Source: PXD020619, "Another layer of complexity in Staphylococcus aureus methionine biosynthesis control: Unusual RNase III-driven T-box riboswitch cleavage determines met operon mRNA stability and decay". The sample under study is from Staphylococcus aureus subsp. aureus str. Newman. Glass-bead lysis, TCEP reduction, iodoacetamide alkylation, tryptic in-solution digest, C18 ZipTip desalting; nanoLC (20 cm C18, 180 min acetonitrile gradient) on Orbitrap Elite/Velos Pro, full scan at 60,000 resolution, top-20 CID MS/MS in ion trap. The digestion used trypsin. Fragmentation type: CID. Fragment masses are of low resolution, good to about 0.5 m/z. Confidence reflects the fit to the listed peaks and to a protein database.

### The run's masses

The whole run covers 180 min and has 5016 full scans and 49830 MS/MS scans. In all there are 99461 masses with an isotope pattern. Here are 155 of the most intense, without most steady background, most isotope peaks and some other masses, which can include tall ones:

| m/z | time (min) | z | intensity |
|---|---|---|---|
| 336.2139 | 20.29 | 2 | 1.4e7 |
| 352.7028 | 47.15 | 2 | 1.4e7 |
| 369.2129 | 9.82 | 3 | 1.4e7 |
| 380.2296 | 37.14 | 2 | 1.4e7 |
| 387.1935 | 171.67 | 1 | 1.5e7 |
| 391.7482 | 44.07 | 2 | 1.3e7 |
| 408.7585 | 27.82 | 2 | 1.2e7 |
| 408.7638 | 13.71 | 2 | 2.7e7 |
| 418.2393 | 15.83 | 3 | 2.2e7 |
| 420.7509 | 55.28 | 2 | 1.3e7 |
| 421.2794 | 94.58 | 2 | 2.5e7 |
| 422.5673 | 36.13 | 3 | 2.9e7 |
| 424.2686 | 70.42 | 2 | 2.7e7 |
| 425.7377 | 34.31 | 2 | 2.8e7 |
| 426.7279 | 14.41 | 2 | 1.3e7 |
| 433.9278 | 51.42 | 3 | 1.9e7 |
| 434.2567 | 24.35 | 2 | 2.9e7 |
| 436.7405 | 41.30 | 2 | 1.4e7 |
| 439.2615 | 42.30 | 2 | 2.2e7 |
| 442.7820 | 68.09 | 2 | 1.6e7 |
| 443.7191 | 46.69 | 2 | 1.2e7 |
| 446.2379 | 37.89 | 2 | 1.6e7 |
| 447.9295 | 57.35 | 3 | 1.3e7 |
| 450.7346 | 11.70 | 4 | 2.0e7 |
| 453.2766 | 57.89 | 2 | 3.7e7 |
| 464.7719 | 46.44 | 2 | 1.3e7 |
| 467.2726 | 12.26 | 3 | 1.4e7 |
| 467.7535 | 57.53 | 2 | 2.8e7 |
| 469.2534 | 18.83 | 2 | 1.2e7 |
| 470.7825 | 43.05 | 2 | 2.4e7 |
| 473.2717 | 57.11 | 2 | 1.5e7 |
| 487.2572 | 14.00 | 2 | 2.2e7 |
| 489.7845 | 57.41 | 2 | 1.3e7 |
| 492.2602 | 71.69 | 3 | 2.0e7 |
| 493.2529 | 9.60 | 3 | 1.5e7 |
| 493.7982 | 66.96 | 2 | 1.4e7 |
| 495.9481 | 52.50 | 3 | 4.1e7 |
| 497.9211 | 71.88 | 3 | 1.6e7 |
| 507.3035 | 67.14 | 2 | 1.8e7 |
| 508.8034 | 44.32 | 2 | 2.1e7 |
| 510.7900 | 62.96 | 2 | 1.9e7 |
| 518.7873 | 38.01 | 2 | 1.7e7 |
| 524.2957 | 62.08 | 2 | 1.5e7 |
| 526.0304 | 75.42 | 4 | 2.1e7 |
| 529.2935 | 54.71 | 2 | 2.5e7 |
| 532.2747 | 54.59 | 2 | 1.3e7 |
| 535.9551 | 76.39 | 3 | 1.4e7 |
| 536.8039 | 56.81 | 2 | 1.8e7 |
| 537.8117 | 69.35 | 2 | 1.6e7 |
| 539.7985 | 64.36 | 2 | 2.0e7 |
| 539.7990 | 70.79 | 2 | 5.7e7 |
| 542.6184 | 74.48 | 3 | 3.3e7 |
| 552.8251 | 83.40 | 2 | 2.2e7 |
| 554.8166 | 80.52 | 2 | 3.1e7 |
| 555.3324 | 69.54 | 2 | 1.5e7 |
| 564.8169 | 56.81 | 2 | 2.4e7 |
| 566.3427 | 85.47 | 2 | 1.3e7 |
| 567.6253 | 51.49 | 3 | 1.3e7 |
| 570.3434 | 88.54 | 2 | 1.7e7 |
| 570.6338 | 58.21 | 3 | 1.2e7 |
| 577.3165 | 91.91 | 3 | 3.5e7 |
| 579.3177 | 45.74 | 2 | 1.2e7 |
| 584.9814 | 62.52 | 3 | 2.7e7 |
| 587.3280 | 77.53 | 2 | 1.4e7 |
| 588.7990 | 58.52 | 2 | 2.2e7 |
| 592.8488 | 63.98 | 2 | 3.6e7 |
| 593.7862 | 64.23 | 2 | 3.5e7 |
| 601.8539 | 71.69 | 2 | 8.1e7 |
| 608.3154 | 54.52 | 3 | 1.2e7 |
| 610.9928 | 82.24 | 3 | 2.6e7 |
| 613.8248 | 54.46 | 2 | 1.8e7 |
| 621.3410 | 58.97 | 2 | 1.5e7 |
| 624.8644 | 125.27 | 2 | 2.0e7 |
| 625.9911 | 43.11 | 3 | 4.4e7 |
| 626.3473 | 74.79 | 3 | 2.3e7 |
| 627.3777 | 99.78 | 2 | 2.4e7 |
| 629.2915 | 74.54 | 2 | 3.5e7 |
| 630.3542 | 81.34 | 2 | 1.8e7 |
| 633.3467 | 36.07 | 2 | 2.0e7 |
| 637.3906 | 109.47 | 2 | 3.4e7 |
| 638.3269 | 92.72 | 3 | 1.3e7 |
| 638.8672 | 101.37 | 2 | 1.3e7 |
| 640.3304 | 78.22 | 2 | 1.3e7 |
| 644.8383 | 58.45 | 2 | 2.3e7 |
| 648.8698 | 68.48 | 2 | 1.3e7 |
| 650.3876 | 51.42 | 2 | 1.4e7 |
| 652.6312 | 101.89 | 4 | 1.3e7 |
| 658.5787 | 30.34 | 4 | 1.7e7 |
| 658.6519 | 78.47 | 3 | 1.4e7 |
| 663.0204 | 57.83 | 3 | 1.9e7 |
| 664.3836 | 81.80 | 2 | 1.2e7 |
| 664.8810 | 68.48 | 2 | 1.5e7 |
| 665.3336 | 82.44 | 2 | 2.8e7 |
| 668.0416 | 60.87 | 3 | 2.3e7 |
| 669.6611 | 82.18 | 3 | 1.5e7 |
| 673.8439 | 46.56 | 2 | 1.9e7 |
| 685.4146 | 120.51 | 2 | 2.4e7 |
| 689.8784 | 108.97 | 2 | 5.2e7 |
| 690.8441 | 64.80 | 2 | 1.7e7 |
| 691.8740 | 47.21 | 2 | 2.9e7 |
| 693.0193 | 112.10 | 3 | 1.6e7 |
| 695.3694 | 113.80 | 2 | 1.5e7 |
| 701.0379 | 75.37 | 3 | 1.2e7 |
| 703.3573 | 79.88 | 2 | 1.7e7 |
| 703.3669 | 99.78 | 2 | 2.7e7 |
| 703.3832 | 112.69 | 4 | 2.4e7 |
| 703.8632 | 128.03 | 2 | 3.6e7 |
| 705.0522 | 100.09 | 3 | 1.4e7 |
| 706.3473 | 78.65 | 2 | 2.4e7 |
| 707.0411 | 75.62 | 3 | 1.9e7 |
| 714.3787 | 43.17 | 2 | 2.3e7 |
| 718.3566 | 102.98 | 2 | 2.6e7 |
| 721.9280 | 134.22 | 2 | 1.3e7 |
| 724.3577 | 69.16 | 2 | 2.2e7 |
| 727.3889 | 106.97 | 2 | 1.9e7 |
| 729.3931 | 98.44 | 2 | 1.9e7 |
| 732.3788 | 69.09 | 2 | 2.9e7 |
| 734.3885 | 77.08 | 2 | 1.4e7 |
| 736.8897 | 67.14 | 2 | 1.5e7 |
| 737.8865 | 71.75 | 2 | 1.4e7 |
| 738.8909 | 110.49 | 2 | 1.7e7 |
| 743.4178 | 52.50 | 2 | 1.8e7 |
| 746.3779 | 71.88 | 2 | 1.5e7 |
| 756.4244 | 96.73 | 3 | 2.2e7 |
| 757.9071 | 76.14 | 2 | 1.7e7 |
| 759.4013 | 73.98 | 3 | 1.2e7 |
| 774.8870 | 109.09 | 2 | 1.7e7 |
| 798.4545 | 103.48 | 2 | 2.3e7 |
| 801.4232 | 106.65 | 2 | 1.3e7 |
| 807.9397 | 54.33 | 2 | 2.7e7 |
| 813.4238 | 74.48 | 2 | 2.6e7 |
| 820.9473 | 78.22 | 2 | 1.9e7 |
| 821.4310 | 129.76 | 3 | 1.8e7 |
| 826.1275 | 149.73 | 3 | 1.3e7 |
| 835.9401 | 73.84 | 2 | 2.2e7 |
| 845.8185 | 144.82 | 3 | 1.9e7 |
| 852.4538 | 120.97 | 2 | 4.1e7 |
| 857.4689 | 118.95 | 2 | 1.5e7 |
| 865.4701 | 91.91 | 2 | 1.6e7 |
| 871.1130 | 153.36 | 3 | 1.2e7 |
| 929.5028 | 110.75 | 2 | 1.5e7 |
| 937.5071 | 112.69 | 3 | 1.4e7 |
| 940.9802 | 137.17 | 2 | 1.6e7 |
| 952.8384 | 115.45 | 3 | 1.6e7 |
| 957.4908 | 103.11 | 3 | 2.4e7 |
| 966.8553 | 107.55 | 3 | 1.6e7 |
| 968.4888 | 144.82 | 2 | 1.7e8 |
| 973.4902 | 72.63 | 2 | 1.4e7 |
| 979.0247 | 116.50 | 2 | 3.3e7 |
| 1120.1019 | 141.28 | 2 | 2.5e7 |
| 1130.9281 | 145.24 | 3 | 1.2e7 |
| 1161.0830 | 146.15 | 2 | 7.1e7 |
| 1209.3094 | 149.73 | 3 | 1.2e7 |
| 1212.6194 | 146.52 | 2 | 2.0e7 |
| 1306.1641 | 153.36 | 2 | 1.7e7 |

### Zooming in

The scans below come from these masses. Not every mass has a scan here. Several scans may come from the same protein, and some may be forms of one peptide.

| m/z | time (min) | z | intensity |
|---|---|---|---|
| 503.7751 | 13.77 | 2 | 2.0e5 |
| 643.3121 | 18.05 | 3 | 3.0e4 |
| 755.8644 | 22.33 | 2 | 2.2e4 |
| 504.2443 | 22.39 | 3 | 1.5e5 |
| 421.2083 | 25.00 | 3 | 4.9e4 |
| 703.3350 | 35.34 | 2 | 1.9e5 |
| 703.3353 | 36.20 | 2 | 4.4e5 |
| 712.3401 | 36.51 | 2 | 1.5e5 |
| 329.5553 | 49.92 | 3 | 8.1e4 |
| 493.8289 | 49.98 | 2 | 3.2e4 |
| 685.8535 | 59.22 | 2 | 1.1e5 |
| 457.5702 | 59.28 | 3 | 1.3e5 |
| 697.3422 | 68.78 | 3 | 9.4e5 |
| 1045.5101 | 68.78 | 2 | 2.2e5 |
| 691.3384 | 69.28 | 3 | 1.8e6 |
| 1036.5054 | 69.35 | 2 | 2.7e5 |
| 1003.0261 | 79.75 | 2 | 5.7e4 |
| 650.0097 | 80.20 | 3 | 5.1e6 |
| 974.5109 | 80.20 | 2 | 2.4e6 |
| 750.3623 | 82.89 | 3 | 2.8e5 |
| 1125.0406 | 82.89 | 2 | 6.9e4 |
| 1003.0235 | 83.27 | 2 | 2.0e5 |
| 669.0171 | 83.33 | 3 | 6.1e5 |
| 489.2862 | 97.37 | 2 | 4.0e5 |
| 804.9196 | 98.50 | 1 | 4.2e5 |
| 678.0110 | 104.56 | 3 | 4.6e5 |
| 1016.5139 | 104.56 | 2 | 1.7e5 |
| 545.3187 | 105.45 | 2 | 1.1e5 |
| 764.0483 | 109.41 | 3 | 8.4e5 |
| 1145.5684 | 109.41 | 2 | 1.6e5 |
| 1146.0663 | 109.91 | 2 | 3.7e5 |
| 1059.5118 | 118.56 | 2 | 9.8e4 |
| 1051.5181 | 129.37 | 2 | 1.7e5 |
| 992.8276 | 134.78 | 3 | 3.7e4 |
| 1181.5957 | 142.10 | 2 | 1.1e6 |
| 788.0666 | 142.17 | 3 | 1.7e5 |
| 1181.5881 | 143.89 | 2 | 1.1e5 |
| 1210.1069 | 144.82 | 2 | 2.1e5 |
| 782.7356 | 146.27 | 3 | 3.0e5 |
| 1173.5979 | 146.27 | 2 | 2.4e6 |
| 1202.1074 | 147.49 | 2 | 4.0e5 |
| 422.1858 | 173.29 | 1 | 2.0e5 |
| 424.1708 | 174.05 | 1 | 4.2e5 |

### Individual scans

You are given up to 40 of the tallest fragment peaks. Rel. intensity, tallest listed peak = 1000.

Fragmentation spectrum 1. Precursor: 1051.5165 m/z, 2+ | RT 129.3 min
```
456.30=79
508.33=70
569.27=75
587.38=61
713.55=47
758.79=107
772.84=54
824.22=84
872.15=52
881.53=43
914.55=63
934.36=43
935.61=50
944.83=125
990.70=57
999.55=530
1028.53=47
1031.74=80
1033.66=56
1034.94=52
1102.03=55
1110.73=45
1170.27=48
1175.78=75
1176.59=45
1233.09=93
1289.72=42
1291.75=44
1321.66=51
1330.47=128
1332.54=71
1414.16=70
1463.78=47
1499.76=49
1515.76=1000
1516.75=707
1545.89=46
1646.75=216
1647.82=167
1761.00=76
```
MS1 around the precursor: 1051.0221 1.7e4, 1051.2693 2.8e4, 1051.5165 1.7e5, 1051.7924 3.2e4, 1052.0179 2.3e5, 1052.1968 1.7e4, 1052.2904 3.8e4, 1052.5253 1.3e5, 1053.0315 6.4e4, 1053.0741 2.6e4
Peaks accounted for: y4 (508.33), y8 (914.55), y9 +N (1028.53), y13 (1515.76), y13++ (758.79), y14 +M (1646.75), y14++ (824.22), y16++ +QI (944.83), b4 (456.30), b5 +M (587.38), y16-H2O++ (935.61), b5-H2O (569.27), y13 iso1 (1516.75), y14 iso1 (1647.82)
Candidate: TLQIMPQDFNSDGFFITK, 0.90

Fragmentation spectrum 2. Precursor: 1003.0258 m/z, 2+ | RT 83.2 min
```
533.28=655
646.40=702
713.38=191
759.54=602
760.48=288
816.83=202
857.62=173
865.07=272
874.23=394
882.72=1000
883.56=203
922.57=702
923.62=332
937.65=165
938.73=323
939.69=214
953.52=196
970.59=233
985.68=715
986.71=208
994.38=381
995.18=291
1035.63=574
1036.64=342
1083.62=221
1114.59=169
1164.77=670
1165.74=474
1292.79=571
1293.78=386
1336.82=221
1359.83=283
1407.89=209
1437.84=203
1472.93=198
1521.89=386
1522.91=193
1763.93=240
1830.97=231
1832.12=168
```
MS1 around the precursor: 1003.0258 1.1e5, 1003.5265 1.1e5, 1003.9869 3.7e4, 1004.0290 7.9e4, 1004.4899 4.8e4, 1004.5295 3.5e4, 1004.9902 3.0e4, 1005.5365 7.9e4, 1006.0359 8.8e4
Peaks accounted for: y5 (533.28), y6 +L (646.40), y7 +I (759.54), y8 +Y (922.57), y9 +L (1035.63), y10 +E (1164.77), y11 +K (1292.79), y12 +D (1407.89), y13 +N (1521.89), y15 +NQ (1763.93), y15++ (882.72), b6 (713.38), b8 +KE (970.59), b9 +L (1083.62), b11 +YI (1359.83), b12 +L (1472.93), b16 (1830.97), b8-NH3 (953.52), prec-H2O++ (994.38), y7 iso1 (760.48), y8 iso1 (923.62), y9 iso1 (1036.64), y10 iso1 (1165.74), y11 iso1 (1293.78), y13 iso1 (1522.91), b16 iso1 (1832.12)
Candidate: [Carbamidomethyl]-ALNQNDKELYILGVSDR, 0.85

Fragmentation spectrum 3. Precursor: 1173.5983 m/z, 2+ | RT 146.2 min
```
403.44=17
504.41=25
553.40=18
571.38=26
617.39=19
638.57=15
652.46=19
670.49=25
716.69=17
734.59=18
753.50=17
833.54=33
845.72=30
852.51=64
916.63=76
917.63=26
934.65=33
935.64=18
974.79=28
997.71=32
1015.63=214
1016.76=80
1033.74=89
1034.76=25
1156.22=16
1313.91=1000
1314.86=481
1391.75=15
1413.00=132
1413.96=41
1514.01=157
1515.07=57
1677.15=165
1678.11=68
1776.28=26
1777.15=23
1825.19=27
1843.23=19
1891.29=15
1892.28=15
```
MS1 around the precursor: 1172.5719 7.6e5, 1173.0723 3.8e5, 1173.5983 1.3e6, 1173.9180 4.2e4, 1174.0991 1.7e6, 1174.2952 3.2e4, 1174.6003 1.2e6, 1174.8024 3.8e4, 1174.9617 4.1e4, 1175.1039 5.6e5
Peaks accounted for: y3 +PMR (403.44), y4 +T (504.41), y6 +VL (716.69), y7 +E (845.72), y8 +E (974.79), y11 +PEL (1313.91), y12 +V (1413.00), y13 +T (1514.01), y14 +Y (1677.15), y15 +V (1776.28), b6 (571.38), b7 +V (670.49), b8 +Y (833.54), b9 +T (934.65), b10 +V (1033.74), b17 (1843.23), b6-H2O (553.40), b7-H2O (652.46), b9-H2O (916.63), b10-H2O (1015.63), b17-H2O (1825.19), b9-H2O iso1 (917.63), b9 iso1 (935.64), b10-H2O iso1 (1016.76), b10 iso1 (1034.76), y11 iso1 (1314.86), y12 iso1 (1413.96), y13 iso1 (1515.07), y14 iso1 (1678.11), y15 iso1 (1777.15)
Candidate: VGGELDVYTVPELEEVLTPMR, 0.99

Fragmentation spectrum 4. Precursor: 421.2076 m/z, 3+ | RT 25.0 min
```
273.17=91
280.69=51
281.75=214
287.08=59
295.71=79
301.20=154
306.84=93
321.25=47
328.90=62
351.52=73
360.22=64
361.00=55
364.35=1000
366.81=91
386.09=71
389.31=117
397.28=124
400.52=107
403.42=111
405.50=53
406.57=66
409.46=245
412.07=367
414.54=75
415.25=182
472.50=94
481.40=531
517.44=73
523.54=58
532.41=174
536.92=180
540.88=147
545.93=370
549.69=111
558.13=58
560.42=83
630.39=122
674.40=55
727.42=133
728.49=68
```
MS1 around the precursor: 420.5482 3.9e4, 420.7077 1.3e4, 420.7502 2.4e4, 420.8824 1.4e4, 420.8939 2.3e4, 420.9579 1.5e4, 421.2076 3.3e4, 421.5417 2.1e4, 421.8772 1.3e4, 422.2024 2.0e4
Peaks accounted for: y3 +HLK (397.28), y4 +Y (560.42), y4++ (280.69), y5 +N (674.40), y7++ +TW (481.40), b2 +YH (301.20), a2 (273.17)
Candidate: YHTWNYHLK, 0.99

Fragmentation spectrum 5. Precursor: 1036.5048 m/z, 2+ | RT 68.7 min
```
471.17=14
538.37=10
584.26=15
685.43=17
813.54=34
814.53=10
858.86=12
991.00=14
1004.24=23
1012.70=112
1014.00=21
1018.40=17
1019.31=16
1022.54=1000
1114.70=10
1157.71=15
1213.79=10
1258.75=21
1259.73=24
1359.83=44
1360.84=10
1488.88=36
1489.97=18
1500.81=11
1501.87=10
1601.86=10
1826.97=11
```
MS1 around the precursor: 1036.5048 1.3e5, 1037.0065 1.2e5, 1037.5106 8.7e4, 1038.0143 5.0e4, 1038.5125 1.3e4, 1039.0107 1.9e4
Peaks accounted for: nothing assigned
Candidate: unknown

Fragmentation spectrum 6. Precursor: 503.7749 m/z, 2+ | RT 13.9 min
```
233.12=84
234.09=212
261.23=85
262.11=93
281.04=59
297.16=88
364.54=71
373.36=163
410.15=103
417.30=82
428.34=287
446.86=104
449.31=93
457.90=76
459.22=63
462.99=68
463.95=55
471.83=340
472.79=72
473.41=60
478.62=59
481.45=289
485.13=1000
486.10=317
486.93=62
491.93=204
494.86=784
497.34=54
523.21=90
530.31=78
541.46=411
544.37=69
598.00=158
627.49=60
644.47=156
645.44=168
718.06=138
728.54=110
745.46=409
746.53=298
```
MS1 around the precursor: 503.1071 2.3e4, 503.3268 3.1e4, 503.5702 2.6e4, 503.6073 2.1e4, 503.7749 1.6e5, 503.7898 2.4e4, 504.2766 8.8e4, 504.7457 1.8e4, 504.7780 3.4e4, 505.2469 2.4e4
Peaks accounted for: nothing assigned
Candidate: not identified

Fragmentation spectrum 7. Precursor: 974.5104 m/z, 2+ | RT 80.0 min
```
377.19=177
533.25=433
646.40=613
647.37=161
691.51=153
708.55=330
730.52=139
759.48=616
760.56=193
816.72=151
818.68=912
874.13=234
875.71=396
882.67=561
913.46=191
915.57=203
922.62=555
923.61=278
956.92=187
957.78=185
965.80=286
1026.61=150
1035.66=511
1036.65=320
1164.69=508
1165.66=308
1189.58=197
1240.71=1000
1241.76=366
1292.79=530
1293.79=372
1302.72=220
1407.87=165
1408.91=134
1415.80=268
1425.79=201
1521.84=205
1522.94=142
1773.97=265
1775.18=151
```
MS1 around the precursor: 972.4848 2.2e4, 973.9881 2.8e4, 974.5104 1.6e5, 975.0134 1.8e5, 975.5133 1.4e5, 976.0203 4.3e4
Against scan 2, this peptide measures about 57.03 Da lighter. Shared peaks include scan 2's y7, y8, y9, y10, y11, y12, y13 and y15++. Moved by the same mass: that scan's b8 to 913.46, b9 to 1026.61, b11 to 1302.72, b12 to 1415.80, b16 to 1773.97.
Peaks accounted for: y3 +SDR (377.19), y5 +GV (533.25), y6 +L (646.40), y7 +I (759.48), y8 +Y (922.62), y9 +L (1035.66), y10 +E (1164.69), y11 +K (1292.79), y12 +D (1407.87), y13 +N (1521.84), y15++ +NQ (882.67), b8 (913.46), b9 +L (1026.61), b10 +Y (1189.58), b11 +I (1302.72), b12 +L (1415.80), b12++ (708.55), b16 (1773.97), prec-H2O++ (965.80), y6 iso1 (647.37), y7 iso1 (760.56), y8 iso1 (923.61), y9 iso1 (1036.65), y10 iso1 (1165.66), y11 iso1 (1293.79), y12 iso1 (1408.91), y13 iso1 (1522.94)
Candidate: ALNQNDKELYILGVSDR, 0.99

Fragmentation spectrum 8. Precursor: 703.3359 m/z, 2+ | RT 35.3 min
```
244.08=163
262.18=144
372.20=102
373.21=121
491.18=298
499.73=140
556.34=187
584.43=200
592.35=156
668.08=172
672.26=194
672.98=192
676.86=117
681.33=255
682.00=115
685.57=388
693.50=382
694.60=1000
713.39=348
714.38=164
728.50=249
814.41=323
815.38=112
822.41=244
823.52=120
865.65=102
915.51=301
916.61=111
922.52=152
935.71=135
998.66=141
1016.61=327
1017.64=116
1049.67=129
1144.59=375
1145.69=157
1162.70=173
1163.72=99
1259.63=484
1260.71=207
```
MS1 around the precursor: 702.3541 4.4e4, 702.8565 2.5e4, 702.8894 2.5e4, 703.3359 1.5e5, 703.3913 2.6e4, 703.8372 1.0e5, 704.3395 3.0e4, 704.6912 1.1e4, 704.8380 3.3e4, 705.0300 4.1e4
Peaks accounted for: nothing assigned
Candidate: no peptide assigned

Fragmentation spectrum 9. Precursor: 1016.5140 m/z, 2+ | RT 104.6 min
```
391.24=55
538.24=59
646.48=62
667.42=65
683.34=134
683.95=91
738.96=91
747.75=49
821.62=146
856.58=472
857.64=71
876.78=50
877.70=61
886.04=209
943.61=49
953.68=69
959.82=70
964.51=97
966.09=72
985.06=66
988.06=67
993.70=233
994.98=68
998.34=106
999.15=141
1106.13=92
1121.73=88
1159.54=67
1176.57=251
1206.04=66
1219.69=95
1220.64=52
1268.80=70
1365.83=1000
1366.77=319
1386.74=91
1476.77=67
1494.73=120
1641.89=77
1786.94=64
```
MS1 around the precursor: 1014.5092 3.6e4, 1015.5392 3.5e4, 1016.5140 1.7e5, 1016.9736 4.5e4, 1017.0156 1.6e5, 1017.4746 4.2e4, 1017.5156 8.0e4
Peaks accounted for: y6 (646.48), y8 +PI (856.58), y9 +H (993.70), y10 +Q (1121.73), y11 +F (1268.80), y12 +P (1365.83), y12++ (683.34), y13 +E (1494.73), y14 +F (1641.89), y14++ (821.62), y15++ +E (886.04), y16++ +F (959.82), b3 +NFE (391.24), b4 +F (538.24), b5 +E (667.42), b9 (1176.57), b11 +PI (1386.74), b15 (1786.94), b16++ +V (943.61), y13-H2O (1476.77), y13-H2O++ (738.96), b9-NH3 (1159.54), y8 iso1 (857.64), y12 iso1 (1366.77)
Candidate: NFEFEPFQHPITGELVK, 0.99

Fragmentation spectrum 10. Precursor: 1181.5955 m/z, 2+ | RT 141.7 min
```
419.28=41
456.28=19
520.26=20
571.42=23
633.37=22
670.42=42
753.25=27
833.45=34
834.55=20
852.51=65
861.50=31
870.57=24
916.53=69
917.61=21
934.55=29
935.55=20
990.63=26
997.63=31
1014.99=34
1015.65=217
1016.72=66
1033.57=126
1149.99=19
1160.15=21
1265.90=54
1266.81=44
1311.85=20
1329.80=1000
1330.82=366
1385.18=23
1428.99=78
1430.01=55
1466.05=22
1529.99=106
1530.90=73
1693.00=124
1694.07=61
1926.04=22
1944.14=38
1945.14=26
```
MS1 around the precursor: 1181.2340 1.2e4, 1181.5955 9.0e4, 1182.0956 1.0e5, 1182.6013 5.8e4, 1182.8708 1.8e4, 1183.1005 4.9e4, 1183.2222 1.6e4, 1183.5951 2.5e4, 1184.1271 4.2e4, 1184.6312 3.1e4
Relative to scan 3, this peptide measures about 15.99 Da heavier. Shared peaks include scan 3's b6, b7, b8, b9 and b10. Moved by the same mass: scan 3's y3 to 419.28, y4 to 520.26, y7 to 861.50, y8 to 990.63, y11 to 1329.80.
Peaks accounted for: y3 +PM[Oxidation]R (419.28), y4 +T (520.26), y5 +L (633.37), y7 +EV (861.50), y8 +E (990.63), y11 +PEL (1329.80), y12 +V (1428.99), y13 +T (1529.99), y14 +Y (1693.00), b5 (456.28), b6 +D (571.42), b7 +V (670.42), b8 +Y (833.45), b9 +T (934.55), b10 +V (1033.57), b18 (1944.14), y11-H2O (1311.85), b9-H2O (916.53), b10-H2O (1015.65), b18-H2O (1926.04), b8 iso1 (834.55), b9-H2O iso1 (917.61), b9 iso1 (935.55), b10-H2O iso1 (1016.72), y11 iso1 (1330.82), y12 iso1 (1430.01), y13 iso1 (1530.90), y14 iso1 (1694.07), b18 iso1 (1945.14)
Candidate: VGGELDVYTVPELEEVLTPM[Oxidation]R, 0.99

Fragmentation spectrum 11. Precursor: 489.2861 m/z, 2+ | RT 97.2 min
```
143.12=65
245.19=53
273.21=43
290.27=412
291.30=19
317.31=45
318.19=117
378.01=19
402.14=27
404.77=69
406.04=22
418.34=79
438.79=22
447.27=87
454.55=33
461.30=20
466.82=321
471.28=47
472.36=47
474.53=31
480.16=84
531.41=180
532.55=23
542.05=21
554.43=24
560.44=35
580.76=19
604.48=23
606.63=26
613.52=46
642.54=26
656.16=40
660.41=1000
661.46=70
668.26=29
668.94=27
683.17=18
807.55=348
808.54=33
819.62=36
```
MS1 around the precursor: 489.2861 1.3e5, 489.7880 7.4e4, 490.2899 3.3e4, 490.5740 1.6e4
Peaks accounted for: y3 +GLK (317.31), y4 +T (418.34), y5 +I (531.41), y6 +E (660.41), y7 +F (807.55), b2 +[Carbamidomethyl]-LF (318.19), b3 +E (447.27), b4 +I (560.44), b5 +T (661.46), y6-H2O (642.54), a1 (143.12), a2 (290.27), prec-H2O++ (480.16), y5 iso1 (532.55), y7 iso1 (808.54)
Candidate: [Carbamidomethyl]-LFEITGLK, 0.80

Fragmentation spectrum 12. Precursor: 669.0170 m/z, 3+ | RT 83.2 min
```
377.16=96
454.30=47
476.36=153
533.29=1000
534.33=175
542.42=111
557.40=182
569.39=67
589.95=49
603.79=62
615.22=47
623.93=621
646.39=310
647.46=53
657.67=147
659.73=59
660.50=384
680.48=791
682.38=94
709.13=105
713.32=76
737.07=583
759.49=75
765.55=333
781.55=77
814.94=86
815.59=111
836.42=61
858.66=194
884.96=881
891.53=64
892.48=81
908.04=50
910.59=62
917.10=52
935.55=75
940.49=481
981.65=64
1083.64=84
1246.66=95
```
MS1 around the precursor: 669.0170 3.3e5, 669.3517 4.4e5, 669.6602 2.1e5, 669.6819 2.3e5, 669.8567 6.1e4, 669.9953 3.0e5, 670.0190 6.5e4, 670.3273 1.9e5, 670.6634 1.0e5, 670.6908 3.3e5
Same neutral mass as scan 2, in a different charge state and at about the same time. The peaks in common include scan 2's b6, b9, y5, y6 and y7.
Peaks accounted for: y3 +SDR (377.16), y4 +V (476.36), y5 +G (533.29), y6 +L (646.39), y7 +I (759.49), b6 (713.32), b9 +KEL (1083.64), b9++ (542.42), b10 +Y (1246.66), b10++ (623.93), b11++ +I (680.48), b12++ +L (737.07), b13++ +G (765.55), b14++ +V (814.94), b15++ +S (858.66), y5 iso1 (534.33), y6 iso1 (647.46)
Candidate: [Carbamidomethyl]-ALNQNDKELYILGVSDR, 0.55; else ALNQND[Carbamidomethyl]KELYILGVSDR, 0.05
Positional isomers that this scan does not fully resolve.

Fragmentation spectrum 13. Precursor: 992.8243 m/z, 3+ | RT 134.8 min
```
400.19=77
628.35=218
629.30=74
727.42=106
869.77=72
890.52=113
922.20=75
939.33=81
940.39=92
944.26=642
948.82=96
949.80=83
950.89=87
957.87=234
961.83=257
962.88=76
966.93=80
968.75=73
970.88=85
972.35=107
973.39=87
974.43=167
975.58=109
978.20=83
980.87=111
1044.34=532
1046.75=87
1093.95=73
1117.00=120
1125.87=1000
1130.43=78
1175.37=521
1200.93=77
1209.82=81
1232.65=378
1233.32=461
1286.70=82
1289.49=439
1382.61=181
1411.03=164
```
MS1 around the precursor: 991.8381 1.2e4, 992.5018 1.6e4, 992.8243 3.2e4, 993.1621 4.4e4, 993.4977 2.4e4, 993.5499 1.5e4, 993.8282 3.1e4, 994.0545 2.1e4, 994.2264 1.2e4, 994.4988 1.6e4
Peaks accounted for: y16++ (944.26), y18++ +TV (1044.34), y19++ +Y (1125.87), y20++ +V (1175.37), y21++ +D (1232.65), y24++ +GEL (1382.61), y24+++ (922.20), y25++ +G (1411.03), b4 (400.19), b6 +LD (628.35), b7 +V (727.42), b8 +Y (890.52), b17++ (950.89), y22++ or y11 (1289.49), b6 iso1 (629.30)
Candidate: [Carbamidomethyl]-VGGELDVYTVPELEEVLTPM[Oxidation]RQDGTR, 0.20; else [Carbamidomethyl]-VGGELDVYTVP[Oxidation]ELEEVLTPMRQDGTR, 0.10
Positional isomers that this scan does not fully resolve.

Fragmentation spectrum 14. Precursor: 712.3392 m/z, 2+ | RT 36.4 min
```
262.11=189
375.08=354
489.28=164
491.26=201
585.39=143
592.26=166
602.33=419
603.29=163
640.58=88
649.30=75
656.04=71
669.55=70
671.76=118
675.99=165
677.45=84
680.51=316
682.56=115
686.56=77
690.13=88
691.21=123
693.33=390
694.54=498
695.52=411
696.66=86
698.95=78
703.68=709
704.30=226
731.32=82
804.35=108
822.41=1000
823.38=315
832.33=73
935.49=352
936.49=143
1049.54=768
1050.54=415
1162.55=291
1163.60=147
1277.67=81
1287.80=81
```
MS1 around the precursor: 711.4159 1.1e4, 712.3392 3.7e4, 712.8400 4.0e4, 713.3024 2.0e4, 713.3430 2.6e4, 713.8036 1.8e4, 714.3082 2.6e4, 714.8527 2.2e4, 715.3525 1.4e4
Peaks accounted for: y4 (491.26), y5 +T (592.26), y6 +T (693.33), y7 +E (822.41), y8 +I (935.49), y9 +N (1049.54), b3 +M[Oxidation]NL (375.08), b4 +N (489.28), b5 +I (602.33), b6 +E (731.32), b7 +T (832.33), b11 (1277.67), y7-H2O (804.35), b5-NH3 (585.39), b2 or y2 (262.11), b10 or y10 (1162.55), prec-H2O++ (703.68), prec-NH3++ (704.30), b5 iso1 (603.29), y7 iso1 (823.38), y8 iso1 (936.49), y9 iso1 (1050.54)
Candidate: M[Oxidation]NLNIETTTQDK, 0.99

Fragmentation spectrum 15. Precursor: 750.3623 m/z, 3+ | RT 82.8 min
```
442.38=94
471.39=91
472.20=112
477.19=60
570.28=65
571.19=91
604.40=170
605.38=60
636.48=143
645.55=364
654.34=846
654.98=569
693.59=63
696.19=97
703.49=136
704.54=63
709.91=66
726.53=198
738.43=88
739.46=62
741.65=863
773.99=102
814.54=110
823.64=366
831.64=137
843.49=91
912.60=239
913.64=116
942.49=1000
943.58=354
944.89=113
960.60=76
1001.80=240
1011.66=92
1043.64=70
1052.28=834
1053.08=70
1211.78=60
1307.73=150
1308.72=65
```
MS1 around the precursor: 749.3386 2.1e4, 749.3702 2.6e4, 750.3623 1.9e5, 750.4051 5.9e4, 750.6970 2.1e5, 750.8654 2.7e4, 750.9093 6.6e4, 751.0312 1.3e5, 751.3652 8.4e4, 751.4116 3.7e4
Peaks accounted for: y5 (604.40), y6 +V (703.49), y7 +Q (831.64), y8 +E (960.60), y11 +PSY (1307.73), y11++ (654.34), b7 (843.49), b11++ (645.55), b12++ +E (709.91), b13++ +Q (773.99), b14++ +V (823.64), b16++ +DQ (944.89), b17++ +L (1001.80), b18++ +T (1052.28), y4-H2O (471.39), b11-H2O++ (636.48), y7-NH3 or b14-H2O++ (814.54), b8 or y16++ (942.49), y5 iso1 (605.38), y6 iso1 (704.54), y11 iso1 (1308.72)
Candidate: DIHYQEGVPSYEQVDQLTK, 0.99

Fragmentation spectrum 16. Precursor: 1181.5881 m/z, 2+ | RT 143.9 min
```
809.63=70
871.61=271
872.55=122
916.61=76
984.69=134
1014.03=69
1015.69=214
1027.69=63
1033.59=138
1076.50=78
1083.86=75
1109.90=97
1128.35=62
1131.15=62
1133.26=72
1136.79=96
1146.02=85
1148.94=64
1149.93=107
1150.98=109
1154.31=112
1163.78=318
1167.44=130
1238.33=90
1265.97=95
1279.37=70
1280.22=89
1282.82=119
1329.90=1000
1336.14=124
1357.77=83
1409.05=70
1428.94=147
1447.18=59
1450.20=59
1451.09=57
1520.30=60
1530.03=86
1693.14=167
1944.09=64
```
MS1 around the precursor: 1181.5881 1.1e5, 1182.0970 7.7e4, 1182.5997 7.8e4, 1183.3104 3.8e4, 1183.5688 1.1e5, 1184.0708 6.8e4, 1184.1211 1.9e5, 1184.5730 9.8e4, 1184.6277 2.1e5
Same precursor as scan 10, but 2 min later. Recurring here: scan 10's b10, b18, y11, y12, y13 and y14.
Peaks accounted for: y11 (1329.90), y12 +V (1428.94), y13 +T (1530.03), y14 +Y (1693.14), b10 (1033.59), b18 (1944.09), b9-H2O (916.61), b10-H2O (1015.69)
Candidate: VGGELDVYTVPELEEVLTPM[Oxidation]R, 0.90

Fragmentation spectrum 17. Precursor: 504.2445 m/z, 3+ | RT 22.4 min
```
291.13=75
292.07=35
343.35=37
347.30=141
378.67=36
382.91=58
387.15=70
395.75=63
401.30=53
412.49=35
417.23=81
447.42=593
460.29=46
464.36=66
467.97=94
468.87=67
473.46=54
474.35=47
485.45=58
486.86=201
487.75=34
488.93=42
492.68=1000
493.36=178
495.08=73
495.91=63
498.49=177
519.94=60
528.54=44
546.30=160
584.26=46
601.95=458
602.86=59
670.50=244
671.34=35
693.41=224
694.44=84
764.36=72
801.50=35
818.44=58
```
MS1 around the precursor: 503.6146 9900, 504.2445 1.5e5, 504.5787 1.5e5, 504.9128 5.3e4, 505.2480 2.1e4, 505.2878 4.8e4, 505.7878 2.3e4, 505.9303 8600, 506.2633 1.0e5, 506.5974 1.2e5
Peaks accounted for: y3 +NKR (417.23), y4 +E (546.30), y5 +F (693.41), y5++ (347.30), y6 +A (764.36), y6++ (382.91), y7++ +Y (464.36), y9++ +FQ (601.95), y10++ +H (670.50), y10+++ (447.42), b5 (584.26), b7 +YA (818.44), b3-H2O (291.13), prec-H2O+++ (498.49), y5 iso1 (694.44)
Candidate: GNHFQYAFENKR, 0.99

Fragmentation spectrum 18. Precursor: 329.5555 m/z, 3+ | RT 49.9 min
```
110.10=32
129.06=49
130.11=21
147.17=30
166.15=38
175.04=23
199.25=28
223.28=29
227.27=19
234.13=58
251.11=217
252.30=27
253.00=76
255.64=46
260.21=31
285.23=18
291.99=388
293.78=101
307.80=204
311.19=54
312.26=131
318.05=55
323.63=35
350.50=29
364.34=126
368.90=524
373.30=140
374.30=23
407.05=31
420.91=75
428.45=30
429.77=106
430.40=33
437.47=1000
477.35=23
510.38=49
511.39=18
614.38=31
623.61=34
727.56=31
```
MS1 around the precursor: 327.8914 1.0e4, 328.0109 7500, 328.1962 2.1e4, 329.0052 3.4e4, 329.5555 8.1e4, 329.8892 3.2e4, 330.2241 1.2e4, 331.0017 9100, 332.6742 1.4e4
Peaks accounted for: y1 +K (147.17), y2 +L (260.21), y3 +L (373.30), y4 +H (510.38), y4++ (255.64), y5 +L (623.61), y5++ (312.26), y6++ +L (368.90), y7++ +H (437.47), y7+++ (291.99), b2 +IH (251.11), b4 +LL (477.35), b5 +H (614.38), b5++ (307.80), b6 +L (727.56), b7++ +L (420.91), a2 (223.28), b3 or b6++ (364.34), imm. H (110.10), y3 iso1 (374.30), y4 iso1 (511.39)
Candidate: IHLLHLLK, 0.99

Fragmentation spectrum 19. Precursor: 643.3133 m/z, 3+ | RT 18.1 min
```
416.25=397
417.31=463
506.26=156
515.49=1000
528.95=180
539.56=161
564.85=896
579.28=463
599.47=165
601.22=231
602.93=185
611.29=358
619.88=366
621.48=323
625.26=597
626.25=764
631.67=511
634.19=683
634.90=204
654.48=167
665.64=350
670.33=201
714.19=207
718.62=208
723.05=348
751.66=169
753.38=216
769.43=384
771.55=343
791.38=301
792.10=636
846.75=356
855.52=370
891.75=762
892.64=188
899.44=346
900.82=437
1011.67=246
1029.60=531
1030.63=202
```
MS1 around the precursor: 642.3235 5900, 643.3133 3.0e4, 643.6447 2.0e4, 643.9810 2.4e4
Peaks accounted for: y5 (654.48), y6 +D (769.43), y8 +PY (1029.60), y8++ (515.49), y9++ +K (579.28), y11++ +AT (665.64), y12++ +D (723.05), y13++ +H (791.38), y14++ +Q (855.52), y15+++ +F (619.88), b5 (599.47), b6 +A (670.33), b7 +T (771.55), b8 +K (899.44), b15++ (891.75), b7-H2O (753.38), y8 iso1 (1030.63)
Candidate: AFQHDATKPYDKTYDK, 0.99

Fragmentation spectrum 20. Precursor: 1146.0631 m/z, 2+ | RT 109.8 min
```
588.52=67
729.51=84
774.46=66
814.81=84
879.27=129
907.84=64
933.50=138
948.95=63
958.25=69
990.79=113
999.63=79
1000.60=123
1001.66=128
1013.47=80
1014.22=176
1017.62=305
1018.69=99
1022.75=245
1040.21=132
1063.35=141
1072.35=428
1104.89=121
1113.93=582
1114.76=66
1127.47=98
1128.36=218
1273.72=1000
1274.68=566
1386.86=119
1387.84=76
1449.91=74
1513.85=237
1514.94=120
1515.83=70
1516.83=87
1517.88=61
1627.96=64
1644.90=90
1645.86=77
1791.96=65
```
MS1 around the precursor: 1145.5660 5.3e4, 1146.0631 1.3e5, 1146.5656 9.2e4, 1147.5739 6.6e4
Peaks accounted for: b7 (774.46), b9 +KD (1017.62), b13 (1513.85), b19++ (1072.35), b9-H2O (999.63), b9-NH3 (1000.60), a12 (1386.86), y9 or b18-H2O++ (1014.22), b9 iso1 (1018.69), b13 iso1 (1514.94)
Candidate: LFEITGLKDLM[Oxidation]HVN[Deamidated]EGTEVE, 0.70; else LFEITGLKDLM[Oxidation]HVNEGTEVE picked at isotope +1, 0.20; else C[Carbamidomethyl]KPIFEELPGWTEDVTNVR picked at isotope +1, 0.05

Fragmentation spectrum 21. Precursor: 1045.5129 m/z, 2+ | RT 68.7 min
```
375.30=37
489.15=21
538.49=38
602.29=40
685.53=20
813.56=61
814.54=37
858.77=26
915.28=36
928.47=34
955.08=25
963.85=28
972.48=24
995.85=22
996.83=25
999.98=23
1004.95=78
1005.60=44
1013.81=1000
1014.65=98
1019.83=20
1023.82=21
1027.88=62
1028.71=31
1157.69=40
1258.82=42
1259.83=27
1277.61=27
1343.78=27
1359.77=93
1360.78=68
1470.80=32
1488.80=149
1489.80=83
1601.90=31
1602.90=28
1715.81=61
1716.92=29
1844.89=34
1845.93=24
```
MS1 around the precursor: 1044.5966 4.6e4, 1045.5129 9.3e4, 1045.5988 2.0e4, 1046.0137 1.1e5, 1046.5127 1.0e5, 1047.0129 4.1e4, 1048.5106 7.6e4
Compared with scan 14, the neutral mass is about 666.35 Da heavier. Recurring here: scan 14's b4, b5 and b11. Moved by the same mass: that scan's y4 to 1157.69 (y9 here), y5 to 1258.82 (y10 here), y6 to 1359.77 (y11 here), y7 to 1488.80 (y12 here), y8 to 1601.90 (y13 here).
Peaks accounted for: y4 (538.49), y5 +F (685.53), y6 +K (813.56), y7 +D (928.47), y9 +TQ (1157.69), y10 +T (1258.82), y11 +T (1359.77), y12 +E (1488.80), y13 +I (1601.90), y15++ +LN (915.28), b4 (489.15), b5 +I (602.29), b11 (1277.61), b15 (1844.89), y12-H2O (1470.80), y10 iso1 (1259.83), y11 iso1 (1360.78), y12 iso1 (1489.80), y13 iso1 (1602.90), b15 iso1 (1845.93)
Candidate: M[Oxidation]NLNIETTTQDKFYEVK, 0.99

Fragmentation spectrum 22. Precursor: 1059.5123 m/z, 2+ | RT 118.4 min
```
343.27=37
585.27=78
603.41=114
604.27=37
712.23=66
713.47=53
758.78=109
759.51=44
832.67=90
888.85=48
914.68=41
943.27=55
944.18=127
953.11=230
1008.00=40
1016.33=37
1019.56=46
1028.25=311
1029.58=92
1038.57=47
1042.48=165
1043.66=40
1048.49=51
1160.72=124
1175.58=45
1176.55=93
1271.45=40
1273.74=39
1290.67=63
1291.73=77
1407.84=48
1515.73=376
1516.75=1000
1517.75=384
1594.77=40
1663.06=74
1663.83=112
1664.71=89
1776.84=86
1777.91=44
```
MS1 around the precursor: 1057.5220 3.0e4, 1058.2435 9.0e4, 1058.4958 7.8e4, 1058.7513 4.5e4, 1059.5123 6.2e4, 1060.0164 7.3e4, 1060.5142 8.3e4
Compared with scan 1, this peptide measures about 15.99 Da heavier. Shared peaks include scan 1's y8, y9, y13 and y13++. Shifted by that mass: that scan's b5 to 603.41.
Peaks accounted for: y6 (712.23), y8 +SD (914.68), y9 +N (1028.25), y10 +F (1175.58), y11 +D (1290.67), y13 +PQ (1515.73), y13++ (758.78), y15++ +IM[Oxidation] (888.85), b5 (603.41), b11 (1291.73), b5-H2O (585.27), a10 (1176.55), b5 iso1 (604.27)
Candidate: TLQIM[Oxidation]PQDFNSDGFFITK, 0.99

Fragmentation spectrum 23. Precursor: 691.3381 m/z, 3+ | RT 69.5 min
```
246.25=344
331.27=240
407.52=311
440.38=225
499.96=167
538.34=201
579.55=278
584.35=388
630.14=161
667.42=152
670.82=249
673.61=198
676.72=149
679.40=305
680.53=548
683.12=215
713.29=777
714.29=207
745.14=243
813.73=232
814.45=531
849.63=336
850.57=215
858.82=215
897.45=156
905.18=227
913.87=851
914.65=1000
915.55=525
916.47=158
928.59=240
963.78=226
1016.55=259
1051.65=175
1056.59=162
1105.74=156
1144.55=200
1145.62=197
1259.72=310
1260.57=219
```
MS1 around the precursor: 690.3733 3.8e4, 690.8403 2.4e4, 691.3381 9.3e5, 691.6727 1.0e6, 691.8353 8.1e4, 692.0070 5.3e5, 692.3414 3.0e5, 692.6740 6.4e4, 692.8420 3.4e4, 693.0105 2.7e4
Peaks accounted for: nothing assigned
Candidate: none found

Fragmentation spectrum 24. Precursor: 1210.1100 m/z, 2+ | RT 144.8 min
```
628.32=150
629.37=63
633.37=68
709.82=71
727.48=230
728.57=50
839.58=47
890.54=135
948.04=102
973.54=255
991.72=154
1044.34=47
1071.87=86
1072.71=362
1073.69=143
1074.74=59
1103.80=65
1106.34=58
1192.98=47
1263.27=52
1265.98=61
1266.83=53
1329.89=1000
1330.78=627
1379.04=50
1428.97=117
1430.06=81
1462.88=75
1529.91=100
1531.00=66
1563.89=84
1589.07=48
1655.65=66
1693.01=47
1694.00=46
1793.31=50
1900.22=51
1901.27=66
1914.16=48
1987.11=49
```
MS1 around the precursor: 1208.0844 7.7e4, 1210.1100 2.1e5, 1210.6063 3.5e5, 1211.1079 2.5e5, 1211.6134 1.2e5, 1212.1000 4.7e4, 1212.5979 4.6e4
Relative to scan 10, the neutral mass is about 57.03 Da heavier. Recurring here: scan 10's y5, y11, y12, y13 and y14. Shifted by that mass: scan 10's b6 to 628.32, b7 to 727.48, b8 to 890.54, b9 to 991.72.
Peaks accounted for: y5 (633.37), y9 (1103.80), y11 +PE (1329.89), y12 +V (1428.97), y13 +T (1529.91), y14 +Y (1693.01), b6 (628.32), b7 +V (727.48), b8 +Y (890.54), b9 +T (991.72), b17 (1900.22), b10-H2O (1072.71), b9-H2O or y8-NH3 (973.54), b6 iso1 (629.37), b7 iso1 (728.57), b10-H2O iso1 (1073.69), y11 iso1 (1330.78), y12 iso1 (1430.06), y14 iso1 (1694.00), b17 iso1 (1901.27)
Candidate: [Carbamidomethyl]-VGGELDVYTVPELEEVLTPM[Oxidation]R, 0.65; else [Carbamidomethyl]-VGGELDVYTVPELEEVLTP[Oxidation]MR, 0.05
Positional isomers that this scan does not fully resolve.

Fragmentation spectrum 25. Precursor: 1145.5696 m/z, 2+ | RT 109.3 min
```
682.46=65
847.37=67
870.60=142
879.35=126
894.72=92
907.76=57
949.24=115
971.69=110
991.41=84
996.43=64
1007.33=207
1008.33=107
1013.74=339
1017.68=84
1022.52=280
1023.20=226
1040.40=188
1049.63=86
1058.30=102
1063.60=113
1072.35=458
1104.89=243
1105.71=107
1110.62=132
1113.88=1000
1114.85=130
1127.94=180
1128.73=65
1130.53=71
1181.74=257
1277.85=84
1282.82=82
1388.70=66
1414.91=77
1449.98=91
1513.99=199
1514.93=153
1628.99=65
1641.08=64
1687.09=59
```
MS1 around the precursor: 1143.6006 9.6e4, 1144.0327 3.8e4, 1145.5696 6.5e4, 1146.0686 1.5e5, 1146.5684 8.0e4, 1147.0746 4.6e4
Peaks accounted for: y12 (1388.70), y16++ (894.72), b9 (1017.68), b10 +L (1130.53), b11 +M[Oxidation] (1277.85), b12 +H (1414.91), b13 +V (1513.99), b16++ +NEG (907.76), b18++ +TE (1022.52), b19++ +V (1072.35), y9-NH3 (996.43), y9 or b18-H2O++ (1013.74), b13 iso1 (1514.93)
Candidate: LFEITGLKDLM[Oxidation]HVNEGTEVE, 0.99

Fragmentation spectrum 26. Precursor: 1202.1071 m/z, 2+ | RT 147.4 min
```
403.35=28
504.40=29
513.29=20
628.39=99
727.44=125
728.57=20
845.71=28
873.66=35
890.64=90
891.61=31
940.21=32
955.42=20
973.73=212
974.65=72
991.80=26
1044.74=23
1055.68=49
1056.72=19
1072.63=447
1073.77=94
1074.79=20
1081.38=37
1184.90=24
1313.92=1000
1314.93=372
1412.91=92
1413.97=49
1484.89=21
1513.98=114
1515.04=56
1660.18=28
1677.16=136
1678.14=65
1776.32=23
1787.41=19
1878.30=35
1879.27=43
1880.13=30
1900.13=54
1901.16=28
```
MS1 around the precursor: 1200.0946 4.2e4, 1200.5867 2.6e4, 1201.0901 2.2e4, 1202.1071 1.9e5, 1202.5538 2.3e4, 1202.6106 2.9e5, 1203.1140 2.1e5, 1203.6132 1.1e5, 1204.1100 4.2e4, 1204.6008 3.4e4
Relative to scan 3, the neutral mass is about 57.02 Da heavier. The peaks in common include scan 3's y3, y4, y7, y11, y12, y13 and y14. Shifted by that mass: that scan's b6 to 628.39, b7 to 727.44, b8 to 890.64, b9 to 991.80, b17 to 1900.13.
Peaks accounted for: y3 +PMR (403.35), y4 +T (504.40), y7 +EVL (845.71), y11 (1313.92), y12 +V (1412.91), y13 +T (1513.98), y14 +Y (1677.16), b5 (513.29), b6 +D (628.39), b7 +V (727.44), b8 +Y (890.64), b9 +T (991.80), b17 (1900.13), b9-H2O (973.73), b10-H2O (1072.63), b7 iso1 (728.57), b8 iso1 (891.61), b10-H2O iso1 (1073.77), y11 iso1 (1314.93), y12 iso1 (1413.97), y13 iso1 (1515.04), y14 iso1 (1678.14), b17 iso1 (1901.16)
Candidate: [Carbamidomethyl]-VGGELDVYTVPELEEVLTPMR, 0.70

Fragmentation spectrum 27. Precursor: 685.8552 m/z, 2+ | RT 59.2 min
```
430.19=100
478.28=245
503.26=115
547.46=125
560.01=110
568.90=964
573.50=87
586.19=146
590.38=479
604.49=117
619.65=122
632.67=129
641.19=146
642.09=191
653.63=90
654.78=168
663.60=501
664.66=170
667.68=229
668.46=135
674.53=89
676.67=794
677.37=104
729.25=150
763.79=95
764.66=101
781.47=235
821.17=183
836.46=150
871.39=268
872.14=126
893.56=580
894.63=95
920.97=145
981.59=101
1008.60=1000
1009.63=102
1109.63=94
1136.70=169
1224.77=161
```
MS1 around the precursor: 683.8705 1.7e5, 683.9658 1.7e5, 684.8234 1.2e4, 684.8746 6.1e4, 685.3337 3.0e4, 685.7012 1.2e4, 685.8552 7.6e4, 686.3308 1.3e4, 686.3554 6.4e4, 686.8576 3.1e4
Peaks accounted for: y4 (503.26), y5 +S (590.38), y7 +FV (836.46), y8 +G (893.56), y9 +D (1008.60), y10 +K (1136.70), y10++ (568.90), b4 (478.28), b7 +GFV (781.47), b9 +SI (981.59), b10 +Q (1109.63), b11 +D (1224.77), prec-H2O++ (676.67), y8 iso1 (894.63), y9 iso1 (1009.63)
Candidate: SFKDGFVSIQDK, 0.90

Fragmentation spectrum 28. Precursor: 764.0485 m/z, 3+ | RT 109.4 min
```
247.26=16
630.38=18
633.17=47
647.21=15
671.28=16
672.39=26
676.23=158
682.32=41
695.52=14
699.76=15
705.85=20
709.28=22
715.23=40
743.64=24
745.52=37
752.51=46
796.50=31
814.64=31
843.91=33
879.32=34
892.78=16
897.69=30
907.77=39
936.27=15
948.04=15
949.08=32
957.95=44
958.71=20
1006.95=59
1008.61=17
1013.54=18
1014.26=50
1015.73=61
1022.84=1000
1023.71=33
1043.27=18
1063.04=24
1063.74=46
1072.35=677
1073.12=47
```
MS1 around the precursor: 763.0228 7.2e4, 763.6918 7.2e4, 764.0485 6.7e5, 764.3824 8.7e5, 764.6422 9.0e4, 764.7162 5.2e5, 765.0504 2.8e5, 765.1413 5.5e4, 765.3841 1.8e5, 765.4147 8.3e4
Same neutral mass as scan 25, at another charge and at about the same time. The peaks in common include scan 25's b16++, b18++ and b19++.
Peaks accounted for: y15++ (843.91), y18++ +EIT (1015.73), b14++ (814.64), b16++ +EG (907.77), b17++ +T (957.95), b18++ +E (1022.84), b19++ +V (1072.35), b17-H2O++ (949.08), b18-H2O+++ (676.23), b19-H2O++ (1063.04)
Candidate: LFEITGLKDLM[Oxidation]HVNEGTEVE, 0.90

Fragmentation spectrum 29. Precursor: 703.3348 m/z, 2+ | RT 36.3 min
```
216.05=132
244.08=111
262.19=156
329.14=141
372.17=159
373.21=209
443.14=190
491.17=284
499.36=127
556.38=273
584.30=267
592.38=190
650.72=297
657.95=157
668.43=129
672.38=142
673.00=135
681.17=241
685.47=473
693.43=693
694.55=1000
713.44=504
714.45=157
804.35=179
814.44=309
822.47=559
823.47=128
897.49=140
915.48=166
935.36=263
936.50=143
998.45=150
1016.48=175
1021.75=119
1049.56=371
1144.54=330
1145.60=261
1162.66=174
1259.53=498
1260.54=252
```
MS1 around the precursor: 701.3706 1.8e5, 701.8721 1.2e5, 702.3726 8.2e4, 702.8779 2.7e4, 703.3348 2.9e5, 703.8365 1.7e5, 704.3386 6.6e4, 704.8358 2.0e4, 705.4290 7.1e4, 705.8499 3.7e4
Peaks accounted for: nothing assigned
Candidate: no peptide assigned

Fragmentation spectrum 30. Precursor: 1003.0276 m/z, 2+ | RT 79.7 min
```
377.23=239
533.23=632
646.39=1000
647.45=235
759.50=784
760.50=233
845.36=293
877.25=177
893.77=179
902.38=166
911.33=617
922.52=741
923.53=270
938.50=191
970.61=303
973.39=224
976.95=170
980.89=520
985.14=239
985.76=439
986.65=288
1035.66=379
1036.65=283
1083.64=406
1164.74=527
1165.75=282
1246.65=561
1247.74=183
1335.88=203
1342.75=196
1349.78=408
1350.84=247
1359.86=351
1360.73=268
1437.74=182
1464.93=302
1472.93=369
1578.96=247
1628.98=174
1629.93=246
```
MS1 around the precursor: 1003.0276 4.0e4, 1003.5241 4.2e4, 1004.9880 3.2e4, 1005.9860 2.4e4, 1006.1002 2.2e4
The same precursor as scan 2, but 3 min earlier. A modification may sit on another residue here, which would move the fragments between the two sites. Recurring here: that scan's b11, b12, y5, y6, y7, y8, y9 and y10.
Peaks accounted for: y3 +SDR (377.23), y5 +GV (533.23), y6 +L (646.39), y7 +I (759.50), y8 +Y (922.52), y9 +L (1035.66), y10 +E (1164.74), y11 +K[Carbamidomethyl] (1349.78), y12 +D (1464.93), y13 +N (1578.96), y15++ +NQ (911.33), b8 (970.61), b9 +L (1083.64), b10 +Y (1246.65), b11 +I (1359.86), b12 +L (1472.93), b14 +GV (1628.98), b11-NH3 (1342.75), y6 iso1 (647.45), y7 iso1 (760.50), y8 iso1 (923.53), y9 iso1 (1036.65), y10 iso1 (1165.75), b10 iso1 (1247.74), y11 iso1 (1350.84), b11 iso1 (1360.73)
Candidate: ALNQNDK[Carbamidomethyl]ELYILGVSDR, 0.85

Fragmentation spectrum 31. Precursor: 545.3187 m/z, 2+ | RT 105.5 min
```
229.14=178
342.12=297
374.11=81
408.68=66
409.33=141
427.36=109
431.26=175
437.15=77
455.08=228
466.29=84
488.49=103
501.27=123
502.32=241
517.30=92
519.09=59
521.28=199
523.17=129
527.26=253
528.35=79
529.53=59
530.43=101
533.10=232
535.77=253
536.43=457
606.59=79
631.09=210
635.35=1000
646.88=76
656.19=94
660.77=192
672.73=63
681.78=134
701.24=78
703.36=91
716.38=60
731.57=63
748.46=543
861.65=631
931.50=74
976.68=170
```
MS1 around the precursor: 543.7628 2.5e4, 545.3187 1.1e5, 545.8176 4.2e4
Peaks accounted for: y3 +NIK (374.11), y4 +F (521.28), y5 +N (635.35), y6 +I (748.46), y7 +L (861.65), y7++ (431.26), y8 +D (976.68), b2 +ID (229.14), b3 +L (342.12), b4 +I (455.08), b6 +NF (716.38), y6-NH3 (731.57), b4-H2O (437.15), prec-H2O++ (536.43)
Candidate: IDLINFNIK, 0.99

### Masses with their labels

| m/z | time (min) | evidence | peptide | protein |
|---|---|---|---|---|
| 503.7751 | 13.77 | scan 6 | unassigned | - |
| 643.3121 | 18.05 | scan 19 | AFQHDATKPYDKTYDK | 16S rRNA (cytosine(967)-C(5))-methyltransferase (A0A0H3KCD6) |
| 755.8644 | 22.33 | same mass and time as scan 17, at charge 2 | GNHFQYAFENKR | Uncharacterized protein (A0A0H3KDD9) |
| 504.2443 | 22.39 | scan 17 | GNHFQYAFENKR | Uncharacterized protein (A0A0H3KDD9) |
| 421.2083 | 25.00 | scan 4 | YHTWNYHLK | Uncharacterized protein (A0A0H3KDD9) |
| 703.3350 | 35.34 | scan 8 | unassigned | - |
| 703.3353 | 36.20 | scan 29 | unassigned | - |
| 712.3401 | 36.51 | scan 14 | M[Oxidation]NLNIETTTQDK | rsbV |
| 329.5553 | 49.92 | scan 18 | IHLLHLLK | Uncharacterized protein (A0A0H3KDD9) |
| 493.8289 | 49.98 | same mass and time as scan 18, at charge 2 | IHLLHLLK | Uncharacterized protein (A0A0H3KDD9) |
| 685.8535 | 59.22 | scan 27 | SFKDGFVSIQDK | 16S rRNA (cytosine(967)-C(5))-methyltransferase (A0A0H3KCD6) |
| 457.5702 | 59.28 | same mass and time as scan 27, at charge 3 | SFKDGFVSIQDK | 16S rRNA (cytosine(967)-C(5))-methyltransferase (A0A0H3KCD6) |
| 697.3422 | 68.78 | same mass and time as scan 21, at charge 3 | M[Oxidation]NLNIETTTQDKFYEVK | rsbV |
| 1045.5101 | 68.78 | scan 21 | M[Oxidation]NLNIETTTQDKFYEVK | rsbV |
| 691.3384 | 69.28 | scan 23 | unassigned | - |
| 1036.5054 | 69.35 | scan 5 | unassigned | - |
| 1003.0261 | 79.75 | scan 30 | ALNQNDK[Carbamidomethyl]ELYILGVSDR | rsbV |
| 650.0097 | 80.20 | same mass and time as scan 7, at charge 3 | ALNQNDKELYILGVSDR | rsbV |
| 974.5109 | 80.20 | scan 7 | ALNQNDKELYILGVSDR | rsbV |
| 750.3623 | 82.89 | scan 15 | DIHYQEGVPSYEQVDQLTK | sspB |
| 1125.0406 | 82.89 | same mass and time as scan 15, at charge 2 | DIHYQEGVPSYEQVDQLTK | sspB |
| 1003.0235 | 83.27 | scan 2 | [Carbamidomethyl]-ALNQNDKELYILGVSDR | rsbV |
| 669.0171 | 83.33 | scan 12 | [Carbamidomethyl]-ALNQNDKELYILGVSDR (uncertain) | rsbV, if the peptide is right |
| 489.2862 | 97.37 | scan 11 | [Carbamidomethyl]-LFEITGLK (uncertain) | rsbV, if the peptide is right |
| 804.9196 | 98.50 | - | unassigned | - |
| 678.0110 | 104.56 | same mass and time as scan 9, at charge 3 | NFEFEPFQHPITGELVK | 16S rRNA (cytosine(967)-C(5))-methyltransferase (A0A0H3KCD6) |
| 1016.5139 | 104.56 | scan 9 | NFEFEPFQHPITGELVK | 16S rRNA (cytosine(967)-C(5))-methyltransferase (A0A0H3KCD6) |
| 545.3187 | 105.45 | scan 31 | IDLINFNIK | 16S rRNA (cytosine(967)-C(5))-methyltransferase (A0A0H3KCD6) |
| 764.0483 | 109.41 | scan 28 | LFEITGLKDLM[Oxidation]HVNEGTEVE | rsbV |
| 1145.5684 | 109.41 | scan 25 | LFEITGLKDLM[Oxidation]HVNEGTEVE | rsbV |
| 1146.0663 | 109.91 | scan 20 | LFEITGLKDLM[Oxidation]HVN[Deamidated]EGTEVE (uncertain) | rsbV |
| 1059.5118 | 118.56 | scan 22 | TLQIM[Oxidation]PQDFNSDGFFITK | 16S rRNA (cytosine(967)-C(5))-methyltransferase (A0A0H3KCD6) |
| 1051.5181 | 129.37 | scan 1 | TLQIMPQDFNSDGFFITK | 16S rRNA (cytosine(967)-C(5))-methyltransferase (A0A0H3KCD6) |
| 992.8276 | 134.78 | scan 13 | [Carbamidomethyl]-VGGELDVYTVPELEEVLTPM[Oxidation]RQDGTR (only a guess) | rsbV, if the peptide is right |
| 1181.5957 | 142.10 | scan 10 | VGGELDVYTVPELEEVLTPM[Oxidation]R | rsbV |
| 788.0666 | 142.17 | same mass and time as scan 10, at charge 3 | VGGELDVYTVPELEEVLTPM[Oxidation]R | rsbV |
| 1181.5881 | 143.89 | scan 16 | VGGELDVYTVPELEEVLTPM[Oxidation]R | rsbV |
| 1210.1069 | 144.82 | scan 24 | [Carbamidomethyl]-VGGELDVYTVPELEEVLTPM[Oxidation]R (uncertain) | rsbV, if the peptide is right |
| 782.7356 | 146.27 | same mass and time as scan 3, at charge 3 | VGGELDVYTVPELEEVLTPMR | rsbV |
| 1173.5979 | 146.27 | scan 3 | VGGELDVYTVPELEEVLTPMR | rsbV |
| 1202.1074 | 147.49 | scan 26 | [Carbamidomethyl]-VGGELDVYTVPELEEVLTPMR (uncertain) | rsbV, if the peptide is right |
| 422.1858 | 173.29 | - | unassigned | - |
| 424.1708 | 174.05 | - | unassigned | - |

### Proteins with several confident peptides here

- Scans 1, 9, 19, 22, 27 and 31: 5 peptides of 16S rRNA (cytosine(967)-C(5))-methyltransferase (NWMN_1127, A0A0H3KCD6). These scans cover residues 224-235, 286-294, 303-318 and 395-429 of its 435 residues.
- Scans 2, 3, 7, 10, 14, 16, 20, 21, 25, 28 and 30: 5 peptides of Anti-sigma-B factor antagonist (rsbV, P66837). These scans cover residues 1-38, 69-85 and 89-108 of its 108 residues. Scans 11, 12, 13, 24 and 26 may belong here too.
- Scans 4, 17 and 18: 3 peptides of Uncharacterized protein (NWMN_1653, A0A0H3KDD9). These scans cover residues 2-22 and 223-230 of its 317 residues.